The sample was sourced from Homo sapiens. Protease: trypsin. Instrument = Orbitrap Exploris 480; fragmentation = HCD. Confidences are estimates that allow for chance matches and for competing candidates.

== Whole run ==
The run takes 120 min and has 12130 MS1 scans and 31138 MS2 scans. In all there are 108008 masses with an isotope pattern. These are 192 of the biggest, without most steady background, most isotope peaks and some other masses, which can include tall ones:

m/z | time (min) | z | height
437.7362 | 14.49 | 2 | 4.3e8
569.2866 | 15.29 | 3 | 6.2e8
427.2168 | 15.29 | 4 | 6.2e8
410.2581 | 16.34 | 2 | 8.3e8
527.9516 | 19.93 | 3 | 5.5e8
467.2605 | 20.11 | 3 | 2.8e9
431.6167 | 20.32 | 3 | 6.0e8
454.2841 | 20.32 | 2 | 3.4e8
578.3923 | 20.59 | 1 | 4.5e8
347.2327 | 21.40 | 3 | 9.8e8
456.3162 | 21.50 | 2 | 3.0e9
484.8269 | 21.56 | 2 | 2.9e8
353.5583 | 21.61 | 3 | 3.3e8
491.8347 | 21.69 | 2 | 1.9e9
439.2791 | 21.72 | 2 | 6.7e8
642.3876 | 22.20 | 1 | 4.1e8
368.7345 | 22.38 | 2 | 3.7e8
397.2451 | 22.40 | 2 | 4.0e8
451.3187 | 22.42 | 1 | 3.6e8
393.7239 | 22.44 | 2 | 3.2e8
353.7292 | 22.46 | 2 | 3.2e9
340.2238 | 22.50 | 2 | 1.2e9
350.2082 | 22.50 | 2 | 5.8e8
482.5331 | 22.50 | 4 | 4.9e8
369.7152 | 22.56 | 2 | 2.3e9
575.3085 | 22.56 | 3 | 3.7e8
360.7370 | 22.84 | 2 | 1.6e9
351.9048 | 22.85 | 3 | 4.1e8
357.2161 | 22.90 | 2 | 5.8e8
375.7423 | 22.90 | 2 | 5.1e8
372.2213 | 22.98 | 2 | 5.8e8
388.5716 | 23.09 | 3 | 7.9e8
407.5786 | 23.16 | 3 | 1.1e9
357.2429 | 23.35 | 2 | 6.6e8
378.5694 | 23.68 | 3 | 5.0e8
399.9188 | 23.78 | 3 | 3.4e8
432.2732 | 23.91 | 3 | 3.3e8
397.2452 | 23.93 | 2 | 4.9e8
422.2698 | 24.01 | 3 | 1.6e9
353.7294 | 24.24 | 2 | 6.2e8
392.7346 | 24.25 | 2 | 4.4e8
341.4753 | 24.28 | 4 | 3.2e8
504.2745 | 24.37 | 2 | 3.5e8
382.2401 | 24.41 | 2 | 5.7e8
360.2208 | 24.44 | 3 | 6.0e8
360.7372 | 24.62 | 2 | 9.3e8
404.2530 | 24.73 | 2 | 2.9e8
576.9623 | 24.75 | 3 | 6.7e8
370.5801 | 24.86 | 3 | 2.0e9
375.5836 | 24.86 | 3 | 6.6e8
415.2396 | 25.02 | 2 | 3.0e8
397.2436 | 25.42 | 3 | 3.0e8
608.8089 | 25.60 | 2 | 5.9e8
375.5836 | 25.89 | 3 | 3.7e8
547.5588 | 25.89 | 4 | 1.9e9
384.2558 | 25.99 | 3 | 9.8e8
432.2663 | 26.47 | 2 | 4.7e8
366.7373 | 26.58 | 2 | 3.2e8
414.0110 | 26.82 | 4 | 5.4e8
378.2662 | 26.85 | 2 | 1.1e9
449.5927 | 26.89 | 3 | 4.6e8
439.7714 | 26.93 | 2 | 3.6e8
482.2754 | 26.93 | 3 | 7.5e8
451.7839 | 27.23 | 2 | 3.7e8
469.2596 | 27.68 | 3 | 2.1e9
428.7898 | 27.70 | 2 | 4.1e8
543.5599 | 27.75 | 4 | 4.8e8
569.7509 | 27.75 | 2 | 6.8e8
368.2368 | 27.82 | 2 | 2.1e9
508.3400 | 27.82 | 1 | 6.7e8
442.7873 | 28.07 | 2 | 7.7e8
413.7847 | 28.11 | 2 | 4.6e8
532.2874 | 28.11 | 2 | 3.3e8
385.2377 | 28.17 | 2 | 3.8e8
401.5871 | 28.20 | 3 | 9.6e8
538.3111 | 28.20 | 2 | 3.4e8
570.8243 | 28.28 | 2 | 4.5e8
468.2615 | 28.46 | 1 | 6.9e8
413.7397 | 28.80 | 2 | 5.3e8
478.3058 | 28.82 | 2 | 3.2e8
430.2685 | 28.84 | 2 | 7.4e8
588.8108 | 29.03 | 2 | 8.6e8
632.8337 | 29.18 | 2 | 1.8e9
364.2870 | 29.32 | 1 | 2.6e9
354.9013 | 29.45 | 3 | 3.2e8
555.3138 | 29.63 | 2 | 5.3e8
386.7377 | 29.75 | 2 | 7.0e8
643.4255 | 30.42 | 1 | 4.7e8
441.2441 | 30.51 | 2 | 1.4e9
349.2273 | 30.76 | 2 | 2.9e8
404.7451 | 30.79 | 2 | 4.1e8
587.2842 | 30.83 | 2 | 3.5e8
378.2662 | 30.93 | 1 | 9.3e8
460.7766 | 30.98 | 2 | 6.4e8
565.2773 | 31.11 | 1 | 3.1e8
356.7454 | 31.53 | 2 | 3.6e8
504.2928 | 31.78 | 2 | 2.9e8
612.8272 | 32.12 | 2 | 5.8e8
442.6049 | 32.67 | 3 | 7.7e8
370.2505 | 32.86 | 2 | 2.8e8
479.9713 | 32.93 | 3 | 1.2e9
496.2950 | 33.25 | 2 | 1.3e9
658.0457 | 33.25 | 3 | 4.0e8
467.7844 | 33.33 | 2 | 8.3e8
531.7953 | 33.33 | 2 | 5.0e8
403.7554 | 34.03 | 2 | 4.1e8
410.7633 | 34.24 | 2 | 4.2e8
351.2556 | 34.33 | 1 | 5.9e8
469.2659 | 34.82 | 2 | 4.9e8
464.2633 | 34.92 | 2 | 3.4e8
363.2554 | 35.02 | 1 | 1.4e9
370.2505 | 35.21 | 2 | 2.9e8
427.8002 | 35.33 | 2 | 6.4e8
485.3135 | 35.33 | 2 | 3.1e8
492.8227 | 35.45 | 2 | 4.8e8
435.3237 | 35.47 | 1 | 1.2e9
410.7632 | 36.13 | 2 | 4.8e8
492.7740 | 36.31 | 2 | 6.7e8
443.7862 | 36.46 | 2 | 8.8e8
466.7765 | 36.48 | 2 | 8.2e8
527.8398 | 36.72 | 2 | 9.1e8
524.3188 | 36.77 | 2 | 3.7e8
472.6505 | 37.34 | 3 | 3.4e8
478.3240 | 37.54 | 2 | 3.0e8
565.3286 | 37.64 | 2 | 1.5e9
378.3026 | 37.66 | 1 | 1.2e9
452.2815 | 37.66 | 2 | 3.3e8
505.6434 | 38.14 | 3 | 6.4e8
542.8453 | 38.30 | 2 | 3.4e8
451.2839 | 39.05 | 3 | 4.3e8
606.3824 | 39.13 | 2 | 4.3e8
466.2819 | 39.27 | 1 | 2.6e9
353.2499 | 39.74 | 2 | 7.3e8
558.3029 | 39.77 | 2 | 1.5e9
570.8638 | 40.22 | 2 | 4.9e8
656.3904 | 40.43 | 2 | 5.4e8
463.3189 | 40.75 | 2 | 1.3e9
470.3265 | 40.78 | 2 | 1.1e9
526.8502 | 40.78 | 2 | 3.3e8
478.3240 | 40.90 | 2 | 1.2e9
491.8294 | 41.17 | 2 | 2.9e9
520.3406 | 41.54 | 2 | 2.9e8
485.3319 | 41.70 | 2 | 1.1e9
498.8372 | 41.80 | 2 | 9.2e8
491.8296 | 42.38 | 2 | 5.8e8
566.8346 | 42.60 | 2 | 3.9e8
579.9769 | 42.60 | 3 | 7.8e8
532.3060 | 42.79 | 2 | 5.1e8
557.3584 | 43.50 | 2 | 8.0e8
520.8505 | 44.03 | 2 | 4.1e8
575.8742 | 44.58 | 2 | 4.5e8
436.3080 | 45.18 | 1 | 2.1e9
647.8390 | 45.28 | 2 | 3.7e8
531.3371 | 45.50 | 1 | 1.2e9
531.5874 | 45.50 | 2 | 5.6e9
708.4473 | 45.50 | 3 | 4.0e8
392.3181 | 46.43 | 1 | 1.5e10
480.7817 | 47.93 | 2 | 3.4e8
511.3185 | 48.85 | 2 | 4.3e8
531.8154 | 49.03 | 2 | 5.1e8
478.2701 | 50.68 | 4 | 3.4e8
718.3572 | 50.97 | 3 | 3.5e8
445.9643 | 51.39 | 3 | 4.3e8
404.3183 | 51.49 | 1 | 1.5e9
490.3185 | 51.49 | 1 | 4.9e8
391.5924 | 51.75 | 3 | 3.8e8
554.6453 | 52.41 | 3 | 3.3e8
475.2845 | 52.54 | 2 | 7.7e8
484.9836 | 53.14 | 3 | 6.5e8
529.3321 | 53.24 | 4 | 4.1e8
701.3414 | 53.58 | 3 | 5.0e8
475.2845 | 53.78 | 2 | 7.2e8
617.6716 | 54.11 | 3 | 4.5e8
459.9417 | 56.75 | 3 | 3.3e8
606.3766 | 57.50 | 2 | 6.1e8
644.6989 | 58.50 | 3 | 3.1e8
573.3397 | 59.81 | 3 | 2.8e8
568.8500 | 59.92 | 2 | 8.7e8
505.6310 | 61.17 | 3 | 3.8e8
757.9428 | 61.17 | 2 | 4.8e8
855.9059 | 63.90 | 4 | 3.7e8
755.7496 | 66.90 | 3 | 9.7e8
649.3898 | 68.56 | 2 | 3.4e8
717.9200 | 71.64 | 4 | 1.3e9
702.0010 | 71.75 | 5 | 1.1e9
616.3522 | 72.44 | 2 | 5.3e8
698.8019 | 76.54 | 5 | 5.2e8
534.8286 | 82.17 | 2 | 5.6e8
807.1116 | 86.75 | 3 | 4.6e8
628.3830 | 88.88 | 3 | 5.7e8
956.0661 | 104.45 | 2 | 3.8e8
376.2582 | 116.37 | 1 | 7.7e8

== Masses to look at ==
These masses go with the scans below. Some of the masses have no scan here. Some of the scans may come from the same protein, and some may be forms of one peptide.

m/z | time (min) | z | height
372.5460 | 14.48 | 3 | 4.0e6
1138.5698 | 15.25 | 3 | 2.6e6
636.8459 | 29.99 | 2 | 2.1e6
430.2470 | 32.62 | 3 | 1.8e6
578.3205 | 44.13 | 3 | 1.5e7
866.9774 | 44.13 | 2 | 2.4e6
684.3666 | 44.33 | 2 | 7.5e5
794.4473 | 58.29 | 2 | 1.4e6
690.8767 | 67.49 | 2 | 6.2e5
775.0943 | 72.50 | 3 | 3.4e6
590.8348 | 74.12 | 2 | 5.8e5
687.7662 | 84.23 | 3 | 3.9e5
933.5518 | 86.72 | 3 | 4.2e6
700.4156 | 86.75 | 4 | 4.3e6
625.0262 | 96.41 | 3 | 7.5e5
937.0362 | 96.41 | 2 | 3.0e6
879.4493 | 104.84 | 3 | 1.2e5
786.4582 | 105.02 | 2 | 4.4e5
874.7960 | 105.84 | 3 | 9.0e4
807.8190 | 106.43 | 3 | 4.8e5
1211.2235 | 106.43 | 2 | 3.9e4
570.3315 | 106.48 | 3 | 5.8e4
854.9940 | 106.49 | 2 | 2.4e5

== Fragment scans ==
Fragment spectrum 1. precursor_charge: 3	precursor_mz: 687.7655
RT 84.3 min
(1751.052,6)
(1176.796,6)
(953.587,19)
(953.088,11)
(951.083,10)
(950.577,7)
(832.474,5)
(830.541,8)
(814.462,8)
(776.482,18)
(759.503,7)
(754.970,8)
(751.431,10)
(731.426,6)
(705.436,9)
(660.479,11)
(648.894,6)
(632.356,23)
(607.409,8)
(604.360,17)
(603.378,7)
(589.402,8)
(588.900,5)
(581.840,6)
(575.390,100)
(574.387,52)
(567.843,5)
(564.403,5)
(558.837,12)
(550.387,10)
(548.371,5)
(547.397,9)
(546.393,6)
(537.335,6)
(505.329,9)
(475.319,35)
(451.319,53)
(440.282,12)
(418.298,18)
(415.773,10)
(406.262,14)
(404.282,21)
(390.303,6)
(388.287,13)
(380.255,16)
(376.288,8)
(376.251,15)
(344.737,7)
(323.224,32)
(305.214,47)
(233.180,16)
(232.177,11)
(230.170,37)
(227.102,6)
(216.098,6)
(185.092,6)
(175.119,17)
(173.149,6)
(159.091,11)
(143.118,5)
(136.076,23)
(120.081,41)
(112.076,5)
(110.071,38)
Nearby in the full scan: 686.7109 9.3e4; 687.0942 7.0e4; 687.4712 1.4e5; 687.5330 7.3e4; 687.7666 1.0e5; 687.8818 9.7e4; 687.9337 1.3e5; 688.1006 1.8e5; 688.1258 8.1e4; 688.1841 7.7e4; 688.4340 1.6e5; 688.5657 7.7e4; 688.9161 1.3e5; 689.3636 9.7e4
Labelled peaks: immonium F = 120.081 | intact tag = 305.214 | b1 = 376.251 | y1 = 451.319 | y2 = 550.387 | y3-H2O = 589.402 | b3 = 604.360 | y3 = 607.409 | b4 = 751.431
Ranked matches:
- [TMTpro]-ALDFIASK[TMTpro]GVK[TMTpro] [99%]

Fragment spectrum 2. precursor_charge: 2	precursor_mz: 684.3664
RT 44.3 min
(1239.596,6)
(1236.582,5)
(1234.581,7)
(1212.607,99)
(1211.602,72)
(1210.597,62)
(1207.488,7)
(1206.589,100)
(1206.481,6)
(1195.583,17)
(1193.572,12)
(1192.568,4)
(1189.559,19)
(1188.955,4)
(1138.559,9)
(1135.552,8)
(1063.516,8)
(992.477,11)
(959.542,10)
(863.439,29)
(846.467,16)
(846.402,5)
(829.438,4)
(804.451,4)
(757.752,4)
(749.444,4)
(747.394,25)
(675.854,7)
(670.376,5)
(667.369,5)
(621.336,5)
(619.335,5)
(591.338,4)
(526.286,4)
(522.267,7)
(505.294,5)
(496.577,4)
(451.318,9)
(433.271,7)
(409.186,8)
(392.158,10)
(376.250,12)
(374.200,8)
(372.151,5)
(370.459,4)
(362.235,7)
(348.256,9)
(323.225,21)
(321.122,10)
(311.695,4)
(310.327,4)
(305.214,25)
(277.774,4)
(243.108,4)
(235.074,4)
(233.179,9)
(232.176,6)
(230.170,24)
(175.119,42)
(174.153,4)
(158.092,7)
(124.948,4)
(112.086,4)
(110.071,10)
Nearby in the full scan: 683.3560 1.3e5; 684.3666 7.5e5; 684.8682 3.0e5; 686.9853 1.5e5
Labelled peaks: immonium R-NH3 = 112.086 | y1-NH3 = 158.092 | y1 = 175.119 | intact tag = 305.214 | y2-NH3 = 321.122 | a1 = 348.256 | int(ENQ) = 372.151 | b1 = 376.250 | y3-NH3 = 392.158 | y3 = 409.186 | b2 = 505.294 | y4 = 522.267 | a3 = 591.338 | b3 = 619.335 | y5 = 621.336 | precursor-NH3 2+ = 675.854 | b4 = 747.394 | b5-NH3 = 829.438 | y7-NH3 = 846.402 | b5 = 846.467 | y7 = 863.439 | b6 = 959.542 | y8 = 992.477
Ranked matches:
- [TMTpro]-AENQVLAM[Dioxidation]R [90%]

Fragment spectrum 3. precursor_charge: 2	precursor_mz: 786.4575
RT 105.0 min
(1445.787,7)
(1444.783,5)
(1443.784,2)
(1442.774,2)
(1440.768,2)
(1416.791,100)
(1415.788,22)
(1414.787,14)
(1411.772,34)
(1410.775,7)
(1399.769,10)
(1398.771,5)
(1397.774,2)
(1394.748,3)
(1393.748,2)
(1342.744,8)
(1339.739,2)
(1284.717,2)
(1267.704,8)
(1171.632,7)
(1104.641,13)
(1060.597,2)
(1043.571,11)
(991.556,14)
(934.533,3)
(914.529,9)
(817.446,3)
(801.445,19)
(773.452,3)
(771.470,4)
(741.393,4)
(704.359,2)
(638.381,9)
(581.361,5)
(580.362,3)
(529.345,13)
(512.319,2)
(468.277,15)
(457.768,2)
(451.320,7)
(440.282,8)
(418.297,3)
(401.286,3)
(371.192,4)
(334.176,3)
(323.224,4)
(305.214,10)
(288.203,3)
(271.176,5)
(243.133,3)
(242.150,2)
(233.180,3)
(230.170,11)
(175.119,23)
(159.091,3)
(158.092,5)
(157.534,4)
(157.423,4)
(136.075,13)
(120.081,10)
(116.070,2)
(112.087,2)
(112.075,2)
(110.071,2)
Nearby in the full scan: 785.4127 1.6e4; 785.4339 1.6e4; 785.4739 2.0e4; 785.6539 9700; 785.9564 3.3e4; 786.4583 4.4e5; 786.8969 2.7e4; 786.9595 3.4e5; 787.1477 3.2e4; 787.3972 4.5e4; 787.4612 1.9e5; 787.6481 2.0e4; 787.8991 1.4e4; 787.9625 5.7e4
Labelled peaks: immonium R-NH3 = 112.087 | immonium Y = 136.075 | y1-NH3 = 158.092 | y1 = 175.119 | y2-NH3 = 271.176 | y2 = 288.203 | intact tag = 305.214 | int(LGY) = 334.176 | int(LEQ) = 371.192 | y3 = 401.286 | a1 = 440.282 | b1 = 468.277 | y4-NH3 = 512.319 | y4 = 529.345 | b2 = 581.361 | b3 = 638.381 | y6 = 771.470 | a4 = 773.452 | b4 = 801.445 | b5 = 914.529 | y7 = 934.533 | y8 = 991.556 | b6 = 1043.571 | y9 = 1104.641 | b7 = 1171.632 | b8 = 1284.717
Ranked matches:
- [TMTpro]-YLGYLEQLLR [99%]

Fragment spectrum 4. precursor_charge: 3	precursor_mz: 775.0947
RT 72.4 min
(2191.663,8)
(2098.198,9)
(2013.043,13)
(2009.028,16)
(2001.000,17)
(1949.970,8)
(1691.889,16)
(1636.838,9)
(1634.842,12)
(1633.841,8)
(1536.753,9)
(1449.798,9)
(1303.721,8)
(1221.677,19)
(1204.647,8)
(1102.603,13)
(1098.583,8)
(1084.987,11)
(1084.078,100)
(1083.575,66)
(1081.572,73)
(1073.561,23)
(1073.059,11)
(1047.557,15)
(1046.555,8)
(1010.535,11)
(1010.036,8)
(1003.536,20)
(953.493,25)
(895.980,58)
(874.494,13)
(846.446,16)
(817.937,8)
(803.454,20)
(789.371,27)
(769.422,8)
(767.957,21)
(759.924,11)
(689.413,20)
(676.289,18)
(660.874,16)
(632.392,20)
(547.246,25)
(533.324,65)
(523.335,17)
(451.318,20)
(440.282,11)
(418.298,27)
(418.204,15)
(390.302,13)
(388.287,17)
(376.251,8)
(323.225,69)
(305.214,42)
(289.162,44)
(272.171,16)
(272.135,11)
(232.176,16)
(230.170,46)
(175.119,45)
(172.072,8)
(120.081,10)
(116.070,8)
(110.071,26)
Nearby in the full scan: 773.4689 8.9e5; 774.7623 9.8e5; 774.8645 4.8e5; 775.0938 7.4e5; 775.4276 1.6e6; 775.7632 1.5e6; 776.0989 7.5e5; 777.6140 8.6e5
Labelled peaks: int(GN) = 172.072 | y1 = 175.119 | y2-NH3 = 272.135 | y2 = 289.162 | intact tag = 305.214 | a1 = 390.302 | y3 = 418.204 | b1 = 418.298 | b2 = 533.324 | y4 = 547.246 | b3 = 632.392 | y8 2+ = 660.874 | y5 = 676.289 | b4 = 689.413 | b9 2+ = 767.957 | precursor-NH3 3+ = 769.422 | y6 = 789.371 | b5 = 803.454 | y11 2+ = 817.937 | y12 2+ = 846.446 | b6 = 874.494 | y13 2+ = 895.980 | y14 2+ = 953.493 | b7 = 1003.536 | b8 = 1102.603 | y7-NH3 = 1204.647 | y7 = 1221.677 | y8-NH3 = 1303.721 | y12 = 1691.889
Ranked matches:
- [TMTpro]-LDVGNAEVK[TMTpro]LEEENR [99%]

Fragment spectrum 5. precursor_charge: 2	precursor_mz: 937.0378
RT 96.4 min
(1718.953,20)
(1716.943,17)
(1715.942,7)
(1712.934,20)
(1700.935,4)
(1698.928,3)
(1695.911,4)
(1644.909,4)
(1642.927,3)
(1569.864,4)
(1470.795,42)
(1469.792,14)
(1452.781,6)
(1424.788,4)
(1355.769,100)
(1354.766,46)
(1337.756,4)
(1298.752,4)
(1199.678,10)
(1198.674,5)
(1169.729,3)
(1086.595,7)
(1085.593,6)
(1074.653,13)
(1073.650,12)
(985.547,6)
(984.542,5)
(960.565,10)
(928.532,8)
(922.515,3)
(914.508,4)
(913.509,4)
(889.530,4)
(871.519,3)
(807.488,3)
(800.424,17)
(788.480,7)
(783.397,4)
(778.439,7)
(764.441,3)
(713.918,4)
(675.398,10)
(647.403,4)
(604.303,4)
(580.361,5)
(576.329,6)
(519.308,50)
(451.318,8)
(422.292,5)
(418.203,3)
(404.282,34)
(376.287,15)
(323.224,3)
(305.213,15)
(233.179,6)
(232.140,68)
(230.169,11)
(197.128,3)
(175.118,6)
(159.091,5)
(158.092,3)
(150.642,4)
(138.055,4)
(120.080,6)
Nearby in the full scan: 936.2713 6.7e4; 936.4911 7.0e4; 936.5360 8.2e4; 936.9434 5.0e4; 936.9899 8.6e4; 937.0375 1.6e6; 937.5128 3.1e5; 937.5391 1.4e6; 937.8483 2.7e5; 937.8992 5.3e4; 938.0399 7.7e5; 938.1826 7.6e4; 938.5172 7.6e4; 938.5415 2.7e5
Labelled peaks: y1-NH3 = 158.092 | y1 = 175.118 | int(PV) = 197.128 | y2 = 232.140 | intact tag = 305.213 | a1 = 376.287 | b1 = 404.282 | y4 = 418.203 | b2 = 519.308 | b3 = 576.329 | y6 = 604.303 | a4 = 647.403 | b4 = 675.398 | y8-NH3 = 783.397 | b5 = 788.480 | y8 = 800.424 | b6-H2O = 871.519 | b6 = 889.530 | y9 = 913.509 | y9 isotope = 914.508 | b7 = 960.565 | y10 = 984.542 | y10 isotope = 985.547 | b8 = 1073.650 | b8 isotope = 1074.653 | y11 = 1085.593 | y11 isotope = 1086.595 | y12 = 1198.674 | y14 = 1354.766 | y15 = 1469.792
Ranked matches:
- [TMTpro]-VN[Deamidated]GVLTALPVSVADGR [99%]

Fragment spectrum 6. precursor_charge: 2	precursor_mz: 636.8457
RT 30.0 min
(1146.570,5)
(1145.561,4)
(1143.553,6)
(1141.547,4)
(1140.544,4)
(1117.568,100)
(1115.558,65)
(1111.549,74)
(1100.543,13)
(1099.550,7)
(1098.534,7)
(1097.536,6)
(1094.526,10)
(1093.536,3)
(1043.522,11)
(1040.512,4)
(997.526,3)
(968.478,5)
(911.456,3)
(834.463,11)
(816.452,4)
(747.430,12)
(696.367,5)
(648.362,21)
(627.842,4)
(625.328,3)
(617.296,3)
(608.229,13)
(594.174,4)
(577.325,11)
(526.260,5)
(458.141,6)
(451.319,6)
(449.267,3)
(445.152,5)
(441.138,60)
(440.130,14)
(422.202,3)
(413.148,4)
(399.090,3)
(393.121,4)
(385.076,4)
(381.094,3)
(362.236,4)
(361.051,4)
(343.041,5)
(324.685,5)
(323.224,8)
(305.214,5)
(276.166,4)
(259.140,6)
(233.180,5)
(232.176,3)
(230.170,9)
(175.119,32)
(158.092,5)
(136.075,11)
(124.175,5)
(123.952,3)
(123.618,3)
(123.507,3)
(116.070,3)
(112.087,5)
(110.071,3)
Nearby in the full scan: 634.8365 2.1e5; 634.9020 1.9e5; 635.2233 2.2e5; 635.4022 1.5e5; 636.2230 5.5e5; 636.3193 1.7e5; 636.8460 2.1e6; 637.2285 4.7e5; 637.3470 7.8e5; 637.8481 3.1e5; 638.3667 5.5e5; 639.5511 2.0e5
Labelled peaks: immonium R-NH3 = 112.087 | immonium Y = 136.075 | y1-NH3 = 158.092 | y1 = 175.119 | y2-NH3 = 259.140 | y2 = 276.166 | intact tag = 305.214 | b1 = 362.236 | y3-NH3 = 422.202 | b2 = 449.267 | y4 = 526.260 | b3 = 577.325 | y5 = 625.328 | precursor-H2O 2+ = 627.842 | b4 = 648.362 | y6 = 696.367 | b5 = 747.430 | b6-H2O = 816.452 | b6 = 834.463 | y8 = 911.456 | b7 = 997.526
Ranked matches:
- [TMTpro]-GSQAVSYTR [99%]

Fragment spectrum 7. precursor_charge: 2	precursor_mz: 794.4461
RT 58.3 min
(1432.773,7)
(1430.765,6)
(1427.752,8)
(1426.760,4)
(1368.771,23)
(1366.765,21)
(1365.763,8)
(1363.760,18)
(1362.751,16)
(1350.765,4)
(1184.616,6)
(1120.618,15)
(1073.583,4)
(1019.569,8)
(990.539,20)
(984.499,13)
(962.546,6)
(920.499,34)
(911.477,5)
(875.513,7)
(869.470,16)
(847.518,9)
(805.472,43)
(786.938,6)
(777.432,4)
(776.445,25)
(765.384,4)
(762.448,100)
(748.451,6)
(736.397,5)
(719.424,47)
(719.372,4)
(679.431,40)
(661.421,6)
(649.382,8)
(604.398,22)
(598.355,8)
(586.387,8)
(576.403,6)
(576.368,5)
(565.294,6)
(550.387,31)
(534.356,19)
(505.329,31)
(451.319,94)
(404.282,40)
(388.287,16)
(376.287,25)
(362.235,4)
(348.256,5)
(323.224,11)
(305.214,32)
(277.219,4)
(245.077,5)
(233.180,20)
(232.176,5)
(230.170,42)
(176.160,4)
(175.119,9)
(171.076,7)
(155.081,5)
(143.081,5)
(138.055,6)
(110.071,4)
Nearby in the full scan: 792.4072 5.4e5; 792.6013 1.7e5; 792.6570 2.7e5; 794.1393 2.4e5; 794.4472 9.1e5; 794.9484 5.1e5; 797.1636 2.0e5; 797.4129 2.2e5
Labelled peaks: intact tag = 305.214 | a1 = 376.287 | b1 = 404.282 | y1 = 451.319 | b2 = 505.329 | y2-CH4SO = 534.356 | a3 = 576.403 | b3-H2O = 586.387 | y2 = 598.355 | b3 = 604.398 | y3-CH4SO = 649.382 | b4 = 719.424 | a5 = 748.451 | precursor-CH4SO 2+ = 762.448 | b5 = 776.445 | y5-CH4SO = 805.472 | a6 = 847.518 | y5 = 869.470 | b6 = 875.513 | y6-CH4SO = 920.499 | a7 = 962.546 | y6 = 984.499 | b7 = 990.539 | y7-CH4SO = 1019.569 | b8-CH4SO = 1073.583 | y8-CH4SO = 1120.618 | y8 = 1184.616
Ranked matches:
- [TMTpro]-VTVN[Deamidated]GVDM[Oxidation]K[TMTpro] [99%]

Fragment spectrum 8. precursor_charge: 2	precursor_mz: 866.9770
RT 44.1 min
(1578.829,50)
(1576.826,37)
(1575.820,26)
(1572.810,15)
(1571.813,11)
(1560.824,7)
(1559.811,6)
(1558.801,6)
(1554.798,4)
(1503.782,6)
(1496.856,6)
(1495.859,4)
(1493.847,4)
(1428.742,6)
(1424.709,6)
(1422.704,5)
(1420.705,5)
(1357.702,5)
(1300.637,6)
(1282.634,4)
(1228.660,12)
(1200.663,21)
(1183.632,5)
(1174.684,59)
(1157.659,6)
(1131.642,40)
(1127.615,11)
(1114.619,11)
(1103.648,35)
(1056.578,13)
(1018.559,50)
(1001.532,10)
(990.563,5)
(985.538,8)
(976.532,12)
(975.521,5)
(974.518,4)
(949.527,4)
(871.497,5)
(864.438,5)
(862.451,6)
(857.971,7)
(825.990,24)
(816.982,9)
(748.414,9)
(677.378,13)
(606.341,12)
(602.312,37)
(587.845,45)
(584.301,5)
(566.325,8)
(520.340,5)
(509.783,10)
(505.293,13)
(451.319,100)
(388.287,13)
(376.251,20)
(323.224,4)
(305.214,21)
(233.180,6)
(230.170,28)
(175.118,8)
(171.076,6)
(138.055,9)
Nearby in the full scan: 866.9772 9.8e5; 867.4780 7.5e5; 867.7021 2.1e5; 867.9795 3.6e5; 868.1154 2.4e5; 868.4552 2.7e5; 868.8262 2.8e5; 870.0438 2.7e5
Labelled peaks: intact tag = 305.214 | b1 = 376.251 | y1 = 451.319 | b2 = 505.293 | b7 2+ = 509.783 | b8 2+ = 566.325 | y2-H2O = 584.301 | y2 = 602.312 | b3 = 606.341 | b4 = 677.378 | b5 = 748.414 | precursor-H2O 2+ = 857.971 | b6 = 862.451 | y4 = 871.497 | y5 = 985.538 | a7 = 990.563 | b7-NH3 = 1001.532 | b7 = 1018.559 | y6 = 1056.578 | a8 = 1103.648 | b8-NH3 = 1114.619 | y7 = 1127.615 | b8 = 1131.642 | y8 = 1228.660 | b9 = 1282.634 | y9 = 1357.702
Ranked matches:
- [TMTpro]-AETAANRIC[Trioxidation]K[TMTpro] [90%]

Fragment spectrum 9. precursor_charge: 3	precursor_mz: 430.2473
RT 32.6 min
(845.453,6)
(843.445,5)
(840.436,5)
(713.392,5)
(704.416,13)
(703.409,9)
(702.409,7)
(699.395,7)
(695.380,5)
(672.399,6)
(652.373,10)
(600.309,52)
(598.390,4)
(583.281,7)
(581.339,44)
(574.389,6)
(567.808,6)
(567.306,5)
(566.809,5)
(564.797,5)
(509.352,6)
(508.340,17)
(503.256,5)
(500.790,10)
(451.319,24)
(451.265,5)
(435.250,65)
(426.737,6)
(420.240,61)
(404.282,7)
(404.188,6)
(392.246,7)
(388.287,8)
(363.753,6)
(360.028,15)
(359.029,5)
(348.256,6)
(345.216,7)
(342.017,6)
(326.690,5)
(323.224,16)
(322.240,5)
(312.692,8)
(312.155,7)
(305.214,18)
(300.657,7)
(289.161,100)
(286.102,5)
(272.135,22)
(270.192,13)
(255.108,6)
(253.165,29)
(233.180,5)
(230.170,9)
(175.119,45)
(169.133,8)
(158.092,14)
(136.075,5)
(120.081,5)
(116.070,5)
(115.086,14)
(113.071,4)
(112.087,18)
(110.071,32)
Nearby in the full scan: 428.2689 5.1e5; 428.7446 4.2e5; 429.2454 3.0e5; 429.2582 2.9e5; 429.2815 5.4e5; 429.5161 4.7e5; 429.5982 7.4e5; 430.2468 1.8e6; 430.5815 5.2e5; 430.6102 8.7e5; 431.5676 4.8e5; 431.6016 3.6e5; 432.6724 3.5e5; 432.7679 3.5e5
Labelled peaks: immonium R-NH3 = 112.087 | y1-NH3 = 158.092 | y1 = 175.119 | int(LR) = 270.192 | y2-NH3 = 272.135 | y2 = 289.161 | y5 2+ = 300.657 | intact tag = 305.214 | int(PVD) = 312.155 | b3 2+ = 345.216 | a1 = 392.246 | y3 = 404.188 | b1 = 420.240 | y7-NH3 2+ = 426.737 | y7 2+ = 435.250 | b6 2+ = 500.790 | y4 = 503.256 | y5-NH3 = 583.281 | y5 = 600.309 | b3-NH3 = 672.399
Ranked matches:
- [TMTpro]-DLRPVDNR [99%]

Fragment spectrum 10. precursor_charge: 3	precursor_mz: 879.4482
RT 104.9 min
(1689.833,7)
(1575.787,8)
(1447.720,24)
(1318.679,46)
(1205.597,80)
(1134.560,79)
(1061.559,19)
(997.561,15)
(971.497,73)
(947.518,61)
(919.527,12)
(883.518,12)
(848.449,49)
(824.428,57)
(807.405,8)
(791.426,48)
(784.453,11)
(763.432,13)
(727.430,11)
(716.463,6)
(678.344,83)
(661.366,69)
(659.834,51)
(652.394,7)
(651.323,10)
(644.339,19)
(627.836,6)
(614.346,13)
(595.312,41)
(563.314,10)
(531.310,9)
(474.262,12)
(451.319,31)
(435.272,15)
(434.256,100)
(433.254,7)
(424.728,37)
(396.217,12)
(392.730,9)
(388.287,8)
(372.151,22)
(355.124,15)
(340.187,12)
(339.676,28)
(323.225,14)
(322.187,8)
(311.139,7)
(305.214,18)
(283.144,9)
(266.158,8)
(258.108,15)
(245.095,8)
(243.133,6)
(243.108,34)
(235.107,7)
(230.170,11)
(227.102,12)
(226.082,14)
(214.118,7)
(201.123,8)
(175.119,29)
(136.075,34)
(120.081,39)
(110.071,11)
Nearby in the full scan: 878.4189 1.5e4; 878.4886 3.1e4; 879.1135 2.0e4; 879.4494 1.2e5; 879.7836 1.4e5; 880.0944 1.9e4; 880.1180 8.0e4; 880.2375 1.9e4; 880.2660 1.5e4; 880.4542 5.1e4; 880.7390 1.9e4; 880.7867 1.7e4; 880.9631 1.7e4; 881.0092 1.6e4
Labelled peaks: immonium F = 120.081 | immonium Y = 136.075 | y1 = 175.119 | int(VN) = 214.118 | int(PE) = 227.102 | int(AY) = 235.107 | int(NQ) = 243.108 | int(EL) = 243.133 | int(PM[Oxidation]) = 245.095 | int(QE) = 258.108 | int(YF-CO) = 283.144 | intact tag = 305.214 | int(YF) = 311.139 | y2 = 322.187 | int(PEL) = 340.187 | int(NQE) = 372.151 | b1 = 434.256 | y3 = 435.272 | b2 = 531.310 | b3-CH4SO = 614.346 | y5-NH3 = 644.339 | y5 = 661.366 | b3 = 678.344 | b4-CH4SO = 727.430 | a4 = 763.432 | b5-CH4SO = 784.453 | b4 = 791.426 | y6-NH3 = 807.405 | y6 = 824.428 | b5 = 848.449 | b6-CH4SO = 883.518 | a6 = 919.527 | b6 = 947.518 | y7 = 971.497 | b7-CH4SO = 997.561 | b7 = 1061.559 | y8 = 1134.560 | y9 = 1205.597 | precursor 2+ = 1318.679 | y11 = 1447.720 | y12 = 1575.787 | y13 = 1689.833
Ranked matches:
- [TMTpro]-EPM[Oxidation]IGVNQELAYFYPELFR [99%]

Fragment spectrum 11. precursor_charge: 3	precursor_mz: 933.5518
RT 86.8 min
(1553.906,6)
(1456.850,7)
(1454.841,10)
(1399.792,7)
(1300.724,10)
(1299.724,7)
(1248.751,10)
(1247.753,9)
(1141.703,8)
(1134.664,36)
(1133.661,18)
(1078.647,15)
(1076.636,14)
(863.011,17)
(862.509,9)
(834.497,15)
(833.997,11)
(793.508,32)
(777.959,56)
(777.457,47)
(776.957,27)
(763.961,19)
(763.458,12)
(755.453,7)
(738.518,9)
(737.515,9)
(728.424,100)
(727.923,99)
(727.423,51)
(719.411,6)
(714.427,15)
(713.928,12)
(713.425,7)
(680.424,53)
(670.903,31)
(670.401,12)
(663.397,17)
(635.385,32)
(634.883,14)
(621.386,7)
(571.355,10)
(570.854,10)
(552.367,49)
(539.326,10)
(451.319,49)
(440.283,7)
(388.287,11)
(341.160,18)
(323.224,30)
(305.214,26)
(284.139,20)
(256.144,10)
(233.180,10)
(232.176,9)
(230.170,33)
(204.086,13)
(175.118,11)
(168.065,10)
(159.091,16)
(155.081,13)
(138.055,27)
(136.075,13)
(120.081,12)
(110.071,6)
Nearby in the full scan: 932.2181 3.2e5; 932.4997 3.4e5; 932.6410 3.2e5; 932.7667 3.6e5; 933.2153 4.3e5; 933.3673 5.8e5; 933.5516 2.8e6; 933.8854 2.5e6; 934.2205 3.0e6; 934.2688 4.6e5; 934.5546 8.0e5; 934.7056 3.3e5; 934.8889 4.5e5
Labelled peaks: immonium F = 120.081 | immonium W = 159.091 | intact tag = 305.214 | int(GPW) = 341.160 | y1 = 451.319 | y2 = 552.367 | b5 2+ = 570.854 | b5 2+ isotope = 571.355 | b6 2+ = 634.883 | y3-NH3 = 663.397 | b7 2+ = 670.401 | y3 = 680.424 | b8 2+ = 727.423 | b1 = 737.515 | b9 2+ = 776.957 | b9 2+ isotope = 777.457 | b9 2+ 2nd isotope = 777.959 | y4 = 793.508 | y6 = 1076.636 | y7 = 1133.661
Ranked matches:
- [TMTpro]-K[TMTpro]QFGAQANVIGPWIQTK[TMTpro] [99%]

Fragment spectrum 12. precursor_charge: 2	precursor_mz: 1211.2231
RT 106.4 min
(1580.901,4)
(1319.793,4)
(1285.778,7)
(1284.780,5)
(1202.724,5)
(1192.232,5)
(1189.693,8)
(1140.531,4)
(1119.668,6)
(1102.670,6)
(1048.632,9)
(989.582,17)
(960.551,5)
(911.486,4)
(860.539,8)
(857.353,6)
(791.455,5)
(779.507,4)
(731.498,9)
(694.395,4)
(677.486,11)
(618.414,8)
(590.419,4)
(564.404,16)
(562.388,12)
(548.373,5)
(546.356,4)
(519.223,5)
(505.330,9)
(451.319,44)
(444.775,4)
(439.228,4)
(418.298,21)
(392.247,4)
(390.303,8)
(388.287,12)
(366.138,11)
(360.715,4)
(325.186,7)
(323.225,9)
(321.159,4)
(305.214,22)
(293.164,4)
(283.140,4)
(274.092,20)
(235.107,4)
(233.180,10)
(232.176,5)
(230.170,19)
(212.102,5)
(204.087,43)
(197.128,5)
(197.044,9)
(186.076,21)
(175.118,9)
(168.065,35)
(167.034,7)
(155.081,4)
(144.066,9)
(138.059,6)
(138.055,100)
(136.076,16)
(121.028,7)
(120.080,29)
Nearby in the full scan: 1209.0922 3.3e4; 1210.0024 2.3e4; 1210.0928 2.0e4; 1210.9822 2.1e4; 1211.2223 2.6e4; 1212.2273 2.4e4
Labelled peaks: intact tag = 305.214 | a1 = 390.303 | b1 = 418.298 | y1 = 451.319 | b2 = 505.330 | y2 = 564.404 | a3 = 590.419 | b3 = 618.414 | y3 = 677.486 | b4 = 731.498 | b5 = 860.539 | b6 = 989.582 | y6 = 1048.632 | b7 = 1102.670 | y7 = 1119.668 | b8 = 1189.693 | b9-H2O = 1284.780 | b9-H2O isotope = 1285.778 | y9 = 1319.793
Ranked matches:
- [TMTpro]-LSLLEELSLAENQLLK[TMTpro] [99%]

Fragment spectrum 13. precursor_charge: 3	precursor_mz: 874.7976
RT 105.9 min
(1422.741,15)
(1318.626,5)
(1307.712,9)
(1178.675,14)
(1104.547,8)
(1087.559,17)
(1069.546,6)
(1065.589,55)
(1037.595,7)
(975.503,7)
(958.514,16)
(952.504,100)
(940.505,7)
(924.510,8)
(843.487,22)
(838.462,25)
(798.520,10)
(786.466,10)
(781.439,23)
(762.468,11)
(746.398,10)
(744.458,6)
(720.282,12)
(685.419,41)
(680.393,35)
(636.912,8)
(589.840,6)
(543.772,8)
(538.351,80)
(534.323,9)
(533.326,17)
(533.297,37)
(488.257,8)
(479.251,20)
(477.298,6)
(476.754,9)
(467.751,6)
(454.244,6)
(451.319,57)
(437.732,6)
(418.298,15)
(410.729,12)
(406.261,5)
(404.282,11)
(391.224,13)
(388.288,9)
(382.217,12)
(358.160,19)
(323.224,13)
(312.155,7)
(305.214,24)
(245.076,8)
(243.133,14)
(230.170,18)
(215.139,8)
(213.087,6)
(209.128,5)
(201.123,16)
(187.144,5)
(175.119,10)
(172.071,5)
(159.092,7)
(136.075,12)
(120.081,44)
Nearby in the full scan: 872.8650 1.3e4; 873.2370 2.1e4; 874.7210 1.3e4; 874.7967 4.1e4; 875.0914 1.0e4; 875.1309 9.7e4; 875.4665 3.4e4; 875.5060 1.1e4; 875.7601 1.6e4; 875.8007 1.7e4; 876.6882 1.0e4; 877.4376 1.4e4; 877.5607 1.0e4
Labelled peaks: immonium F = 120.081 | int(GN) = 172.071 | int(IE-CO) = 215.139 | int(IE) = 243.133 | int(ED) = 245.076 | intact tag = 305.214 | int(IED) = 358.160 | b1 = 418.298 | y1 = 451.319 | b2 = 533.326 | y2 = 538.351 | b3 = 680.393 | y3 = 685.419 | b4 = 781.439 | y4 = 786.466 | b5 = 838.462 | y5 = 843.487 | a6 = 924.510 | y6-H2O = 940.505 | b6 = 952.504 | y6 = 958.514 | a7 = 1037.595 | b7 = 1065.589 | y7-H2O = 1069.546 | y7 = 1087.559 | b8 = 1178.675 | b9 = 1307.712 | b10 = 1422.741
Ranked matches:
- [TMTpro]-LDFTGNLIEDIEDGTFSK[TMTpro] [99%]

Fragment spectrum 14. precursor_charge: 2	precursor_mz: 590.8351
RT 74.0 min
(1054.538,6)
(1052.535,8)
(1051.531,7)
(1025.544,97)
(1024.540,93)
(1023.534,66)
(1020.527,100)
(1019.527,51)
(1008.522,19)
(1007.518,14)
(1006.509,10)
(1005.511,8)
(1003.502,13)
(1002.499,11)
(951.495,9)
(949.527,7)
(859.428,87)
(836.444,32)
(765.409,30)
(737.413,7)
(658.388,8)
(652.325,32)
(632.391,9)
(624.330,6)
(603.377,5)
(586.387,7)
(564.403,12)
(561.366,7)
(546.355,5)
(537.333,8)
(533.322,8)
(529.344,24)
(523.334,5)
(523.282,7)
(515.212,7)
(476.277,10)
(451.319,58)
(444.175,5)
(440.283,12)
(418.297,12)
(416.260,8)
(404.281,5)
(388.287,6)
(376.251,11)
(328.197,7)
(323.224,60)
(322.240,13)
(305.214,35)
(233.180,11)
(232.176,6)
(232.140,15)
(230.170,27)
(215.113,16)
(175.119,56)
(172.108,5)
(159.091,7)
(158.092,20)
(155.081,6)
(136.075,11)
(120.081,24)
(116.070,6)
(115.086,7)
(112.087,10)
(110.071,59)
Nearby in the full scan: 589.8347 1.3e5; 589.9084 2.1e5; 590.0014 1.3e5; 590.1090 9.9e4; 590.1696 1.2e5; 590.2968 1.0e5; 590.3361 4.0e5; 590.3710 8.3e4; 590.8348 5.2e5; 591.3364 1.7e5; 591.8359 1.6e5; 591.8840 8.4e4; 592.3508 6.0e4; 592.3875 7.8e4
Labelled peaks: immonium R-NH3 = 112.087 | y1-NH3 = 158.092 | y1 = 175.119 | intact tag = 305.214 | y3-NH3 = 328.197 | b1 = 376.251 | y4 = 416.260 | b2 = 523.282 | y5 = 529.344 | a3 = 624.330 | b3 = 652.325 | y6 = 658.388 | a4 = 737.413 | b4 = 765.409 | b5 = 836.444
Ranked matches:
- [TMTpro]-AM[Oxidation]ELAVAR [99%]

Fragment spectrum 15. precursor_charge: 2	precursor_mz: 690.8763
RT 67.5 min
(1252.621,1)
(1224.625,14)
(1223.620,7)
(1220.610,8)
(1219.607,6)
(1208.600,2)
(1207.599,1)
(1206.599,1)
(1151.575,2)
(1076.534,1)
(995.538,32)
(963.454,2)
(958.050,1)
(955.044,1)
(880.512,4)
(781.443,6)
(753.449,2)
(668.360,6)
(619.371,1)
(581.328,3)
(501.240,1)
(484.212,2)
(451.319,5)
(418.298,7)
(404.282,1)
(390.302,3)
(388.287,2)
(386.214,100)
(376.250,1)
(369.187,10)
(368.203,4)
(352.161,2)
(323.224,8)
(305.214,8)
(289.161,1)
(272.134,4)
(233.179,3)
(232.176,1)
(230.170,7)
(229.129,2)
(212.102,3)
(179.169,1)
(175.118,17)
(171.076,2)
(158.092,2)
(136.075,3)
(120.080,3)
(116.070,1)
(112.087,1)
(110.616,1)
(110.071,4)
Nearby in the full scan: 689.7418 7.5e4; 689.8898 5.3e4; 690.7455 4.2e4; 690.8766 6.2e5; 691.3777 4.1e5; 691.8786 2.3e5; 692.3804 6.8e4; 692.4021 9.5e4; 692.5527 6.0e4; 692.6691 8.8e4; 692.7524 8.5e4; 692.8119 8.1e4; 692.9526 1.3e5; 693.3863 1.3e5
Labelled peaks: immonium R-NH3 = 112.087 | y1-NH3 = 158.092 | y1 = 175.118 | int(PN) = 212.102 | y2-NH3 = 272.134 | y2 = 289.161 | intact tag = 305.214 | y3-H2O = 368.203 | y3-NH3 = 369.187 | y3 = 386.214 | a1 = 390.302 | b1 = 418.298 | y4-NH3 = 484.212 | y4 = 501.240 | b2 = 581.328 | b3 = 668.360 | a4 = 753.449 | b4 = 781.443 | b5 = 880.512 | y8 = 963.454 | b6 = 995.538
Ranked matches:
- [TMTpro]-IM[Dioxidation]SIVDPNR [90%]

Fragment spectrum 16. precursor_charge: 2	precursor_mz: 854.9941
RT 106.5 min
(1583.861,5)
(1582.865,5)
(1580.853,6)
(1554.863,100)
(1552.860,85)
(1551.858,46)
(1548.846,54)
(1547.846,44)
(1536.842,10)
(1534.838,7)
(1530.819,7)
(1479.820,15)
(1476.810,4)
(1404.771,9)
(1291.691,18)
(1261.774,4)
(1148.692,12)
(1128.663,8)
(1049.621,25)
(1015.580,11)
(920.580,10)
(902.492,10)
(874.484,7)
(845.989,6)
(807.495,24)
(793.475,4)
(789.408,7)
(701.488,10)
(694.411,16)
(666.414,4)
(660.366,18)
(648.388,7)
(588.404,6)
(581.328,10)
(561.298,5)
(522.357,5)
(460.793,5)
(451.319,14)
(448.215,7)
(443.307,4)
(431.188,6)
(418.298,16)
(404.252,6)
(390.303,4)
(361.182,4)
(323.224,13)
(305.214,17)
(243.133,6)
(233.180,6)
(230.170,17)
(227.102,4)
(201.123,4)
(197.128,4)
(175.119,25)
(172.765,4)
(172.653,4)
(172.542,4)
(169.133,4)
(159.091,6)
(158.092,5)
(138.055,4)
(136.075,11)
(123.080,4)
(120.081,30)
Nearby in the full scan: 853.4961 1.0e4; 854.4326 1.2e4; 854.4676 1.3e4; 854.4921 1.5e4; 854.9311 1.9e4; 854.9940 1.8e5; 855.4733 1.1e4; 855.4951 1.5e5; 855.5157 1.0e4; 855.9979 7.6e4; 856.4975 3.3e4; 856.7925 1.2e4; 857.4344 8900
Labelled peaks: y1-NH3 = 158.092 | y1 = 175.119 | intact tag = 305.214 | y3 = 361.182 | a1 = 390.303 | b1 = 418.298 | y4-NH3 = 431.188 | y4 = 448.215 | y5 = 561.298 | b2 = 581.328 | y6 = 660.366 | a3 = 666.414 | b3 = 694.411 | y7 = 789.408 | b4 = 807.495 | precursor-H2O 2+ = 845.989 | y8 = 902.492 | b5 = 920.580 | y9 = 1015.580 | b6 = 1049.621 | y10 = 1128.663 | b7 = 1148.692 | b8 = 1261.774 | y11 = 1291.691
Ranked matches:
- [TMTpro]-LM[Dioxidation]LLLEVISGER [90%]

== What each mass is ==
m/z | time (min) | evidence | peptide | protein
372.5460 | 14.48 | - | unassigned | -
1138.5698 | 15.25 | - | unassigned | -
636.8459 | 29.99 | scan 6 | [TMTpro]-GSQAVSYTR | FCGBP
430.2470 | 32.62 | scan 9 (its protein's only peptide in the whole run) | [TMTpro]-DLRPVDNR | MTREX (rests on one peptide)
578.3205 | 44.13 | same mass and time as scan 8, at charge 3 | [TMTpro]-AETAANRIC[Trioxidation]K[TMTpro] | ACTN1 (or a close relative)
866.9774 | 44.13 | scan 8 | [TMTpro]-AETAANRIC[Trioxidation]K[TMTpro] | ACTN1 (or a close relative)
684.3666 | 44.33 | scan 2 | [TMTpro]-AENQVLAM[Dioxidation]R | BCAP31
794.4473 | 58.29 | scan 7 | [TMTpro]-VTVN[Deamidated]GVDM[Oxidation]K[TMTpro] | FCGBP
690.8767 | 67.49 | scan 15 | [TMTpro]-IM[Dioxidation]SIVDPNR | ACTN1
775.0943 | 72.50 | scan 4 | [TMTpro]-LDVGNAEVK[TMTpro]LEEENR | BCAP31
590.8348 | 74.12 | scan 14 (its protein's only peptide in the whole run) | [TMTpro]-AM[Oxidation]ELAVAR | CCDC40 (rests on one peptide)
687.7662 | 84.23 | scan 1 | [TMTpro]-ALDFIASK[TMTpro]GVK[TMTpro] | ACTN1 (or a close relative)
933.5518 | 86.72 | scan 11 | [TMTpro]-K[TMTpro]QFGAQANVIGPWIQTK[TMTpro] | ACTN1
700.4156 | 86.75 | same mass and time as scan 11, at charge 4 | [TMTpro]-K[TMTpro]QFGAQANVIGPWIQTK[TMTpro] | ACTN1
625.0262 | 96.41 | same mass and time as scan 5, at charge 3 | [TMTpro]-VN[Deamidated]GVLTALPVSVADGR | FCGBP
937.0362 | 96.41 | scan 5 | [TMTpro]-VN[Deamidated]GVLTALPVSVADGR | FCGBP
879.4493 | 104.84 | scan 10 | [TMTpro]-EPM[Oxidation]IGVNQELAYFYPELFR | CSN1S1 of Bos taurus, a contaminant
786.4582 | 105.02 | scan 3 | [TMTpro]-YLGYLEQLLR | CSN1S1 of Bos taurus, a contaminant
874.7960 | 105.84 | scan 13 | [TMTpro]-LDFTGNLIEDIEDGTFSK[TMTpro] | OGN
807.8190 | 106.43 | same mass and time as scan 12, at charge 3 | [TMTpro]-LSLLEELSLAENQLLK[TMTpro] | OGN
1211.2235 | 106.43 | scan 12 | [TMTpro]-LSLLEELSLAENQLLK[TMTpro] | OGN
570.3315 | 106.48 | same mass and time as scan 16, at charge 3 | [TMTpro]-LM[Dioxidation]LLLEVISGER | ACTN1 (or a close relative)
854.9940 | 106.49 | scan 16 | [TMTpro]-LM[Dioxidation]LLLEVISGER | ACTN1 (or a close relative)

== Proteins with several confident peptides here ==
- Scans 1, 8, 11, 15 and 16: 5 peptides of Alpha-actinin-1 (ACTN1, P12814). These scans cover residues 65-76, 96-106, 255-264, 633-649 and 795-803 of its 892 residues. 3 of the peptides could also come from a close relative.
- Scans 2 and 4: 2 peptides of B-cell receptor-associated protein 31 (BCAP31, P51572). These scans cover residues 168-182 and 205-213 of its 246 residues.
- Scans 3 and 10: 2 peptides of Alpha-S1-casein (CSN1S1, P02662, Bos taurus), a common contaminant. These scans cover residues 106-115 and 148-166 of its 214 residues.
- Scans 5, 6 and 7: 3 peptides of IgGFc-binding protein (FCGBP, Q9Y6R7). These scans cover residues 1329-1337, 1756-1771 and 2122-2130 of its 5405 residues.
- Scans 12 and 13: 2 peptides of Mimecan (OGN, P20774). These scans cover residues 148-181 of its 298 residues.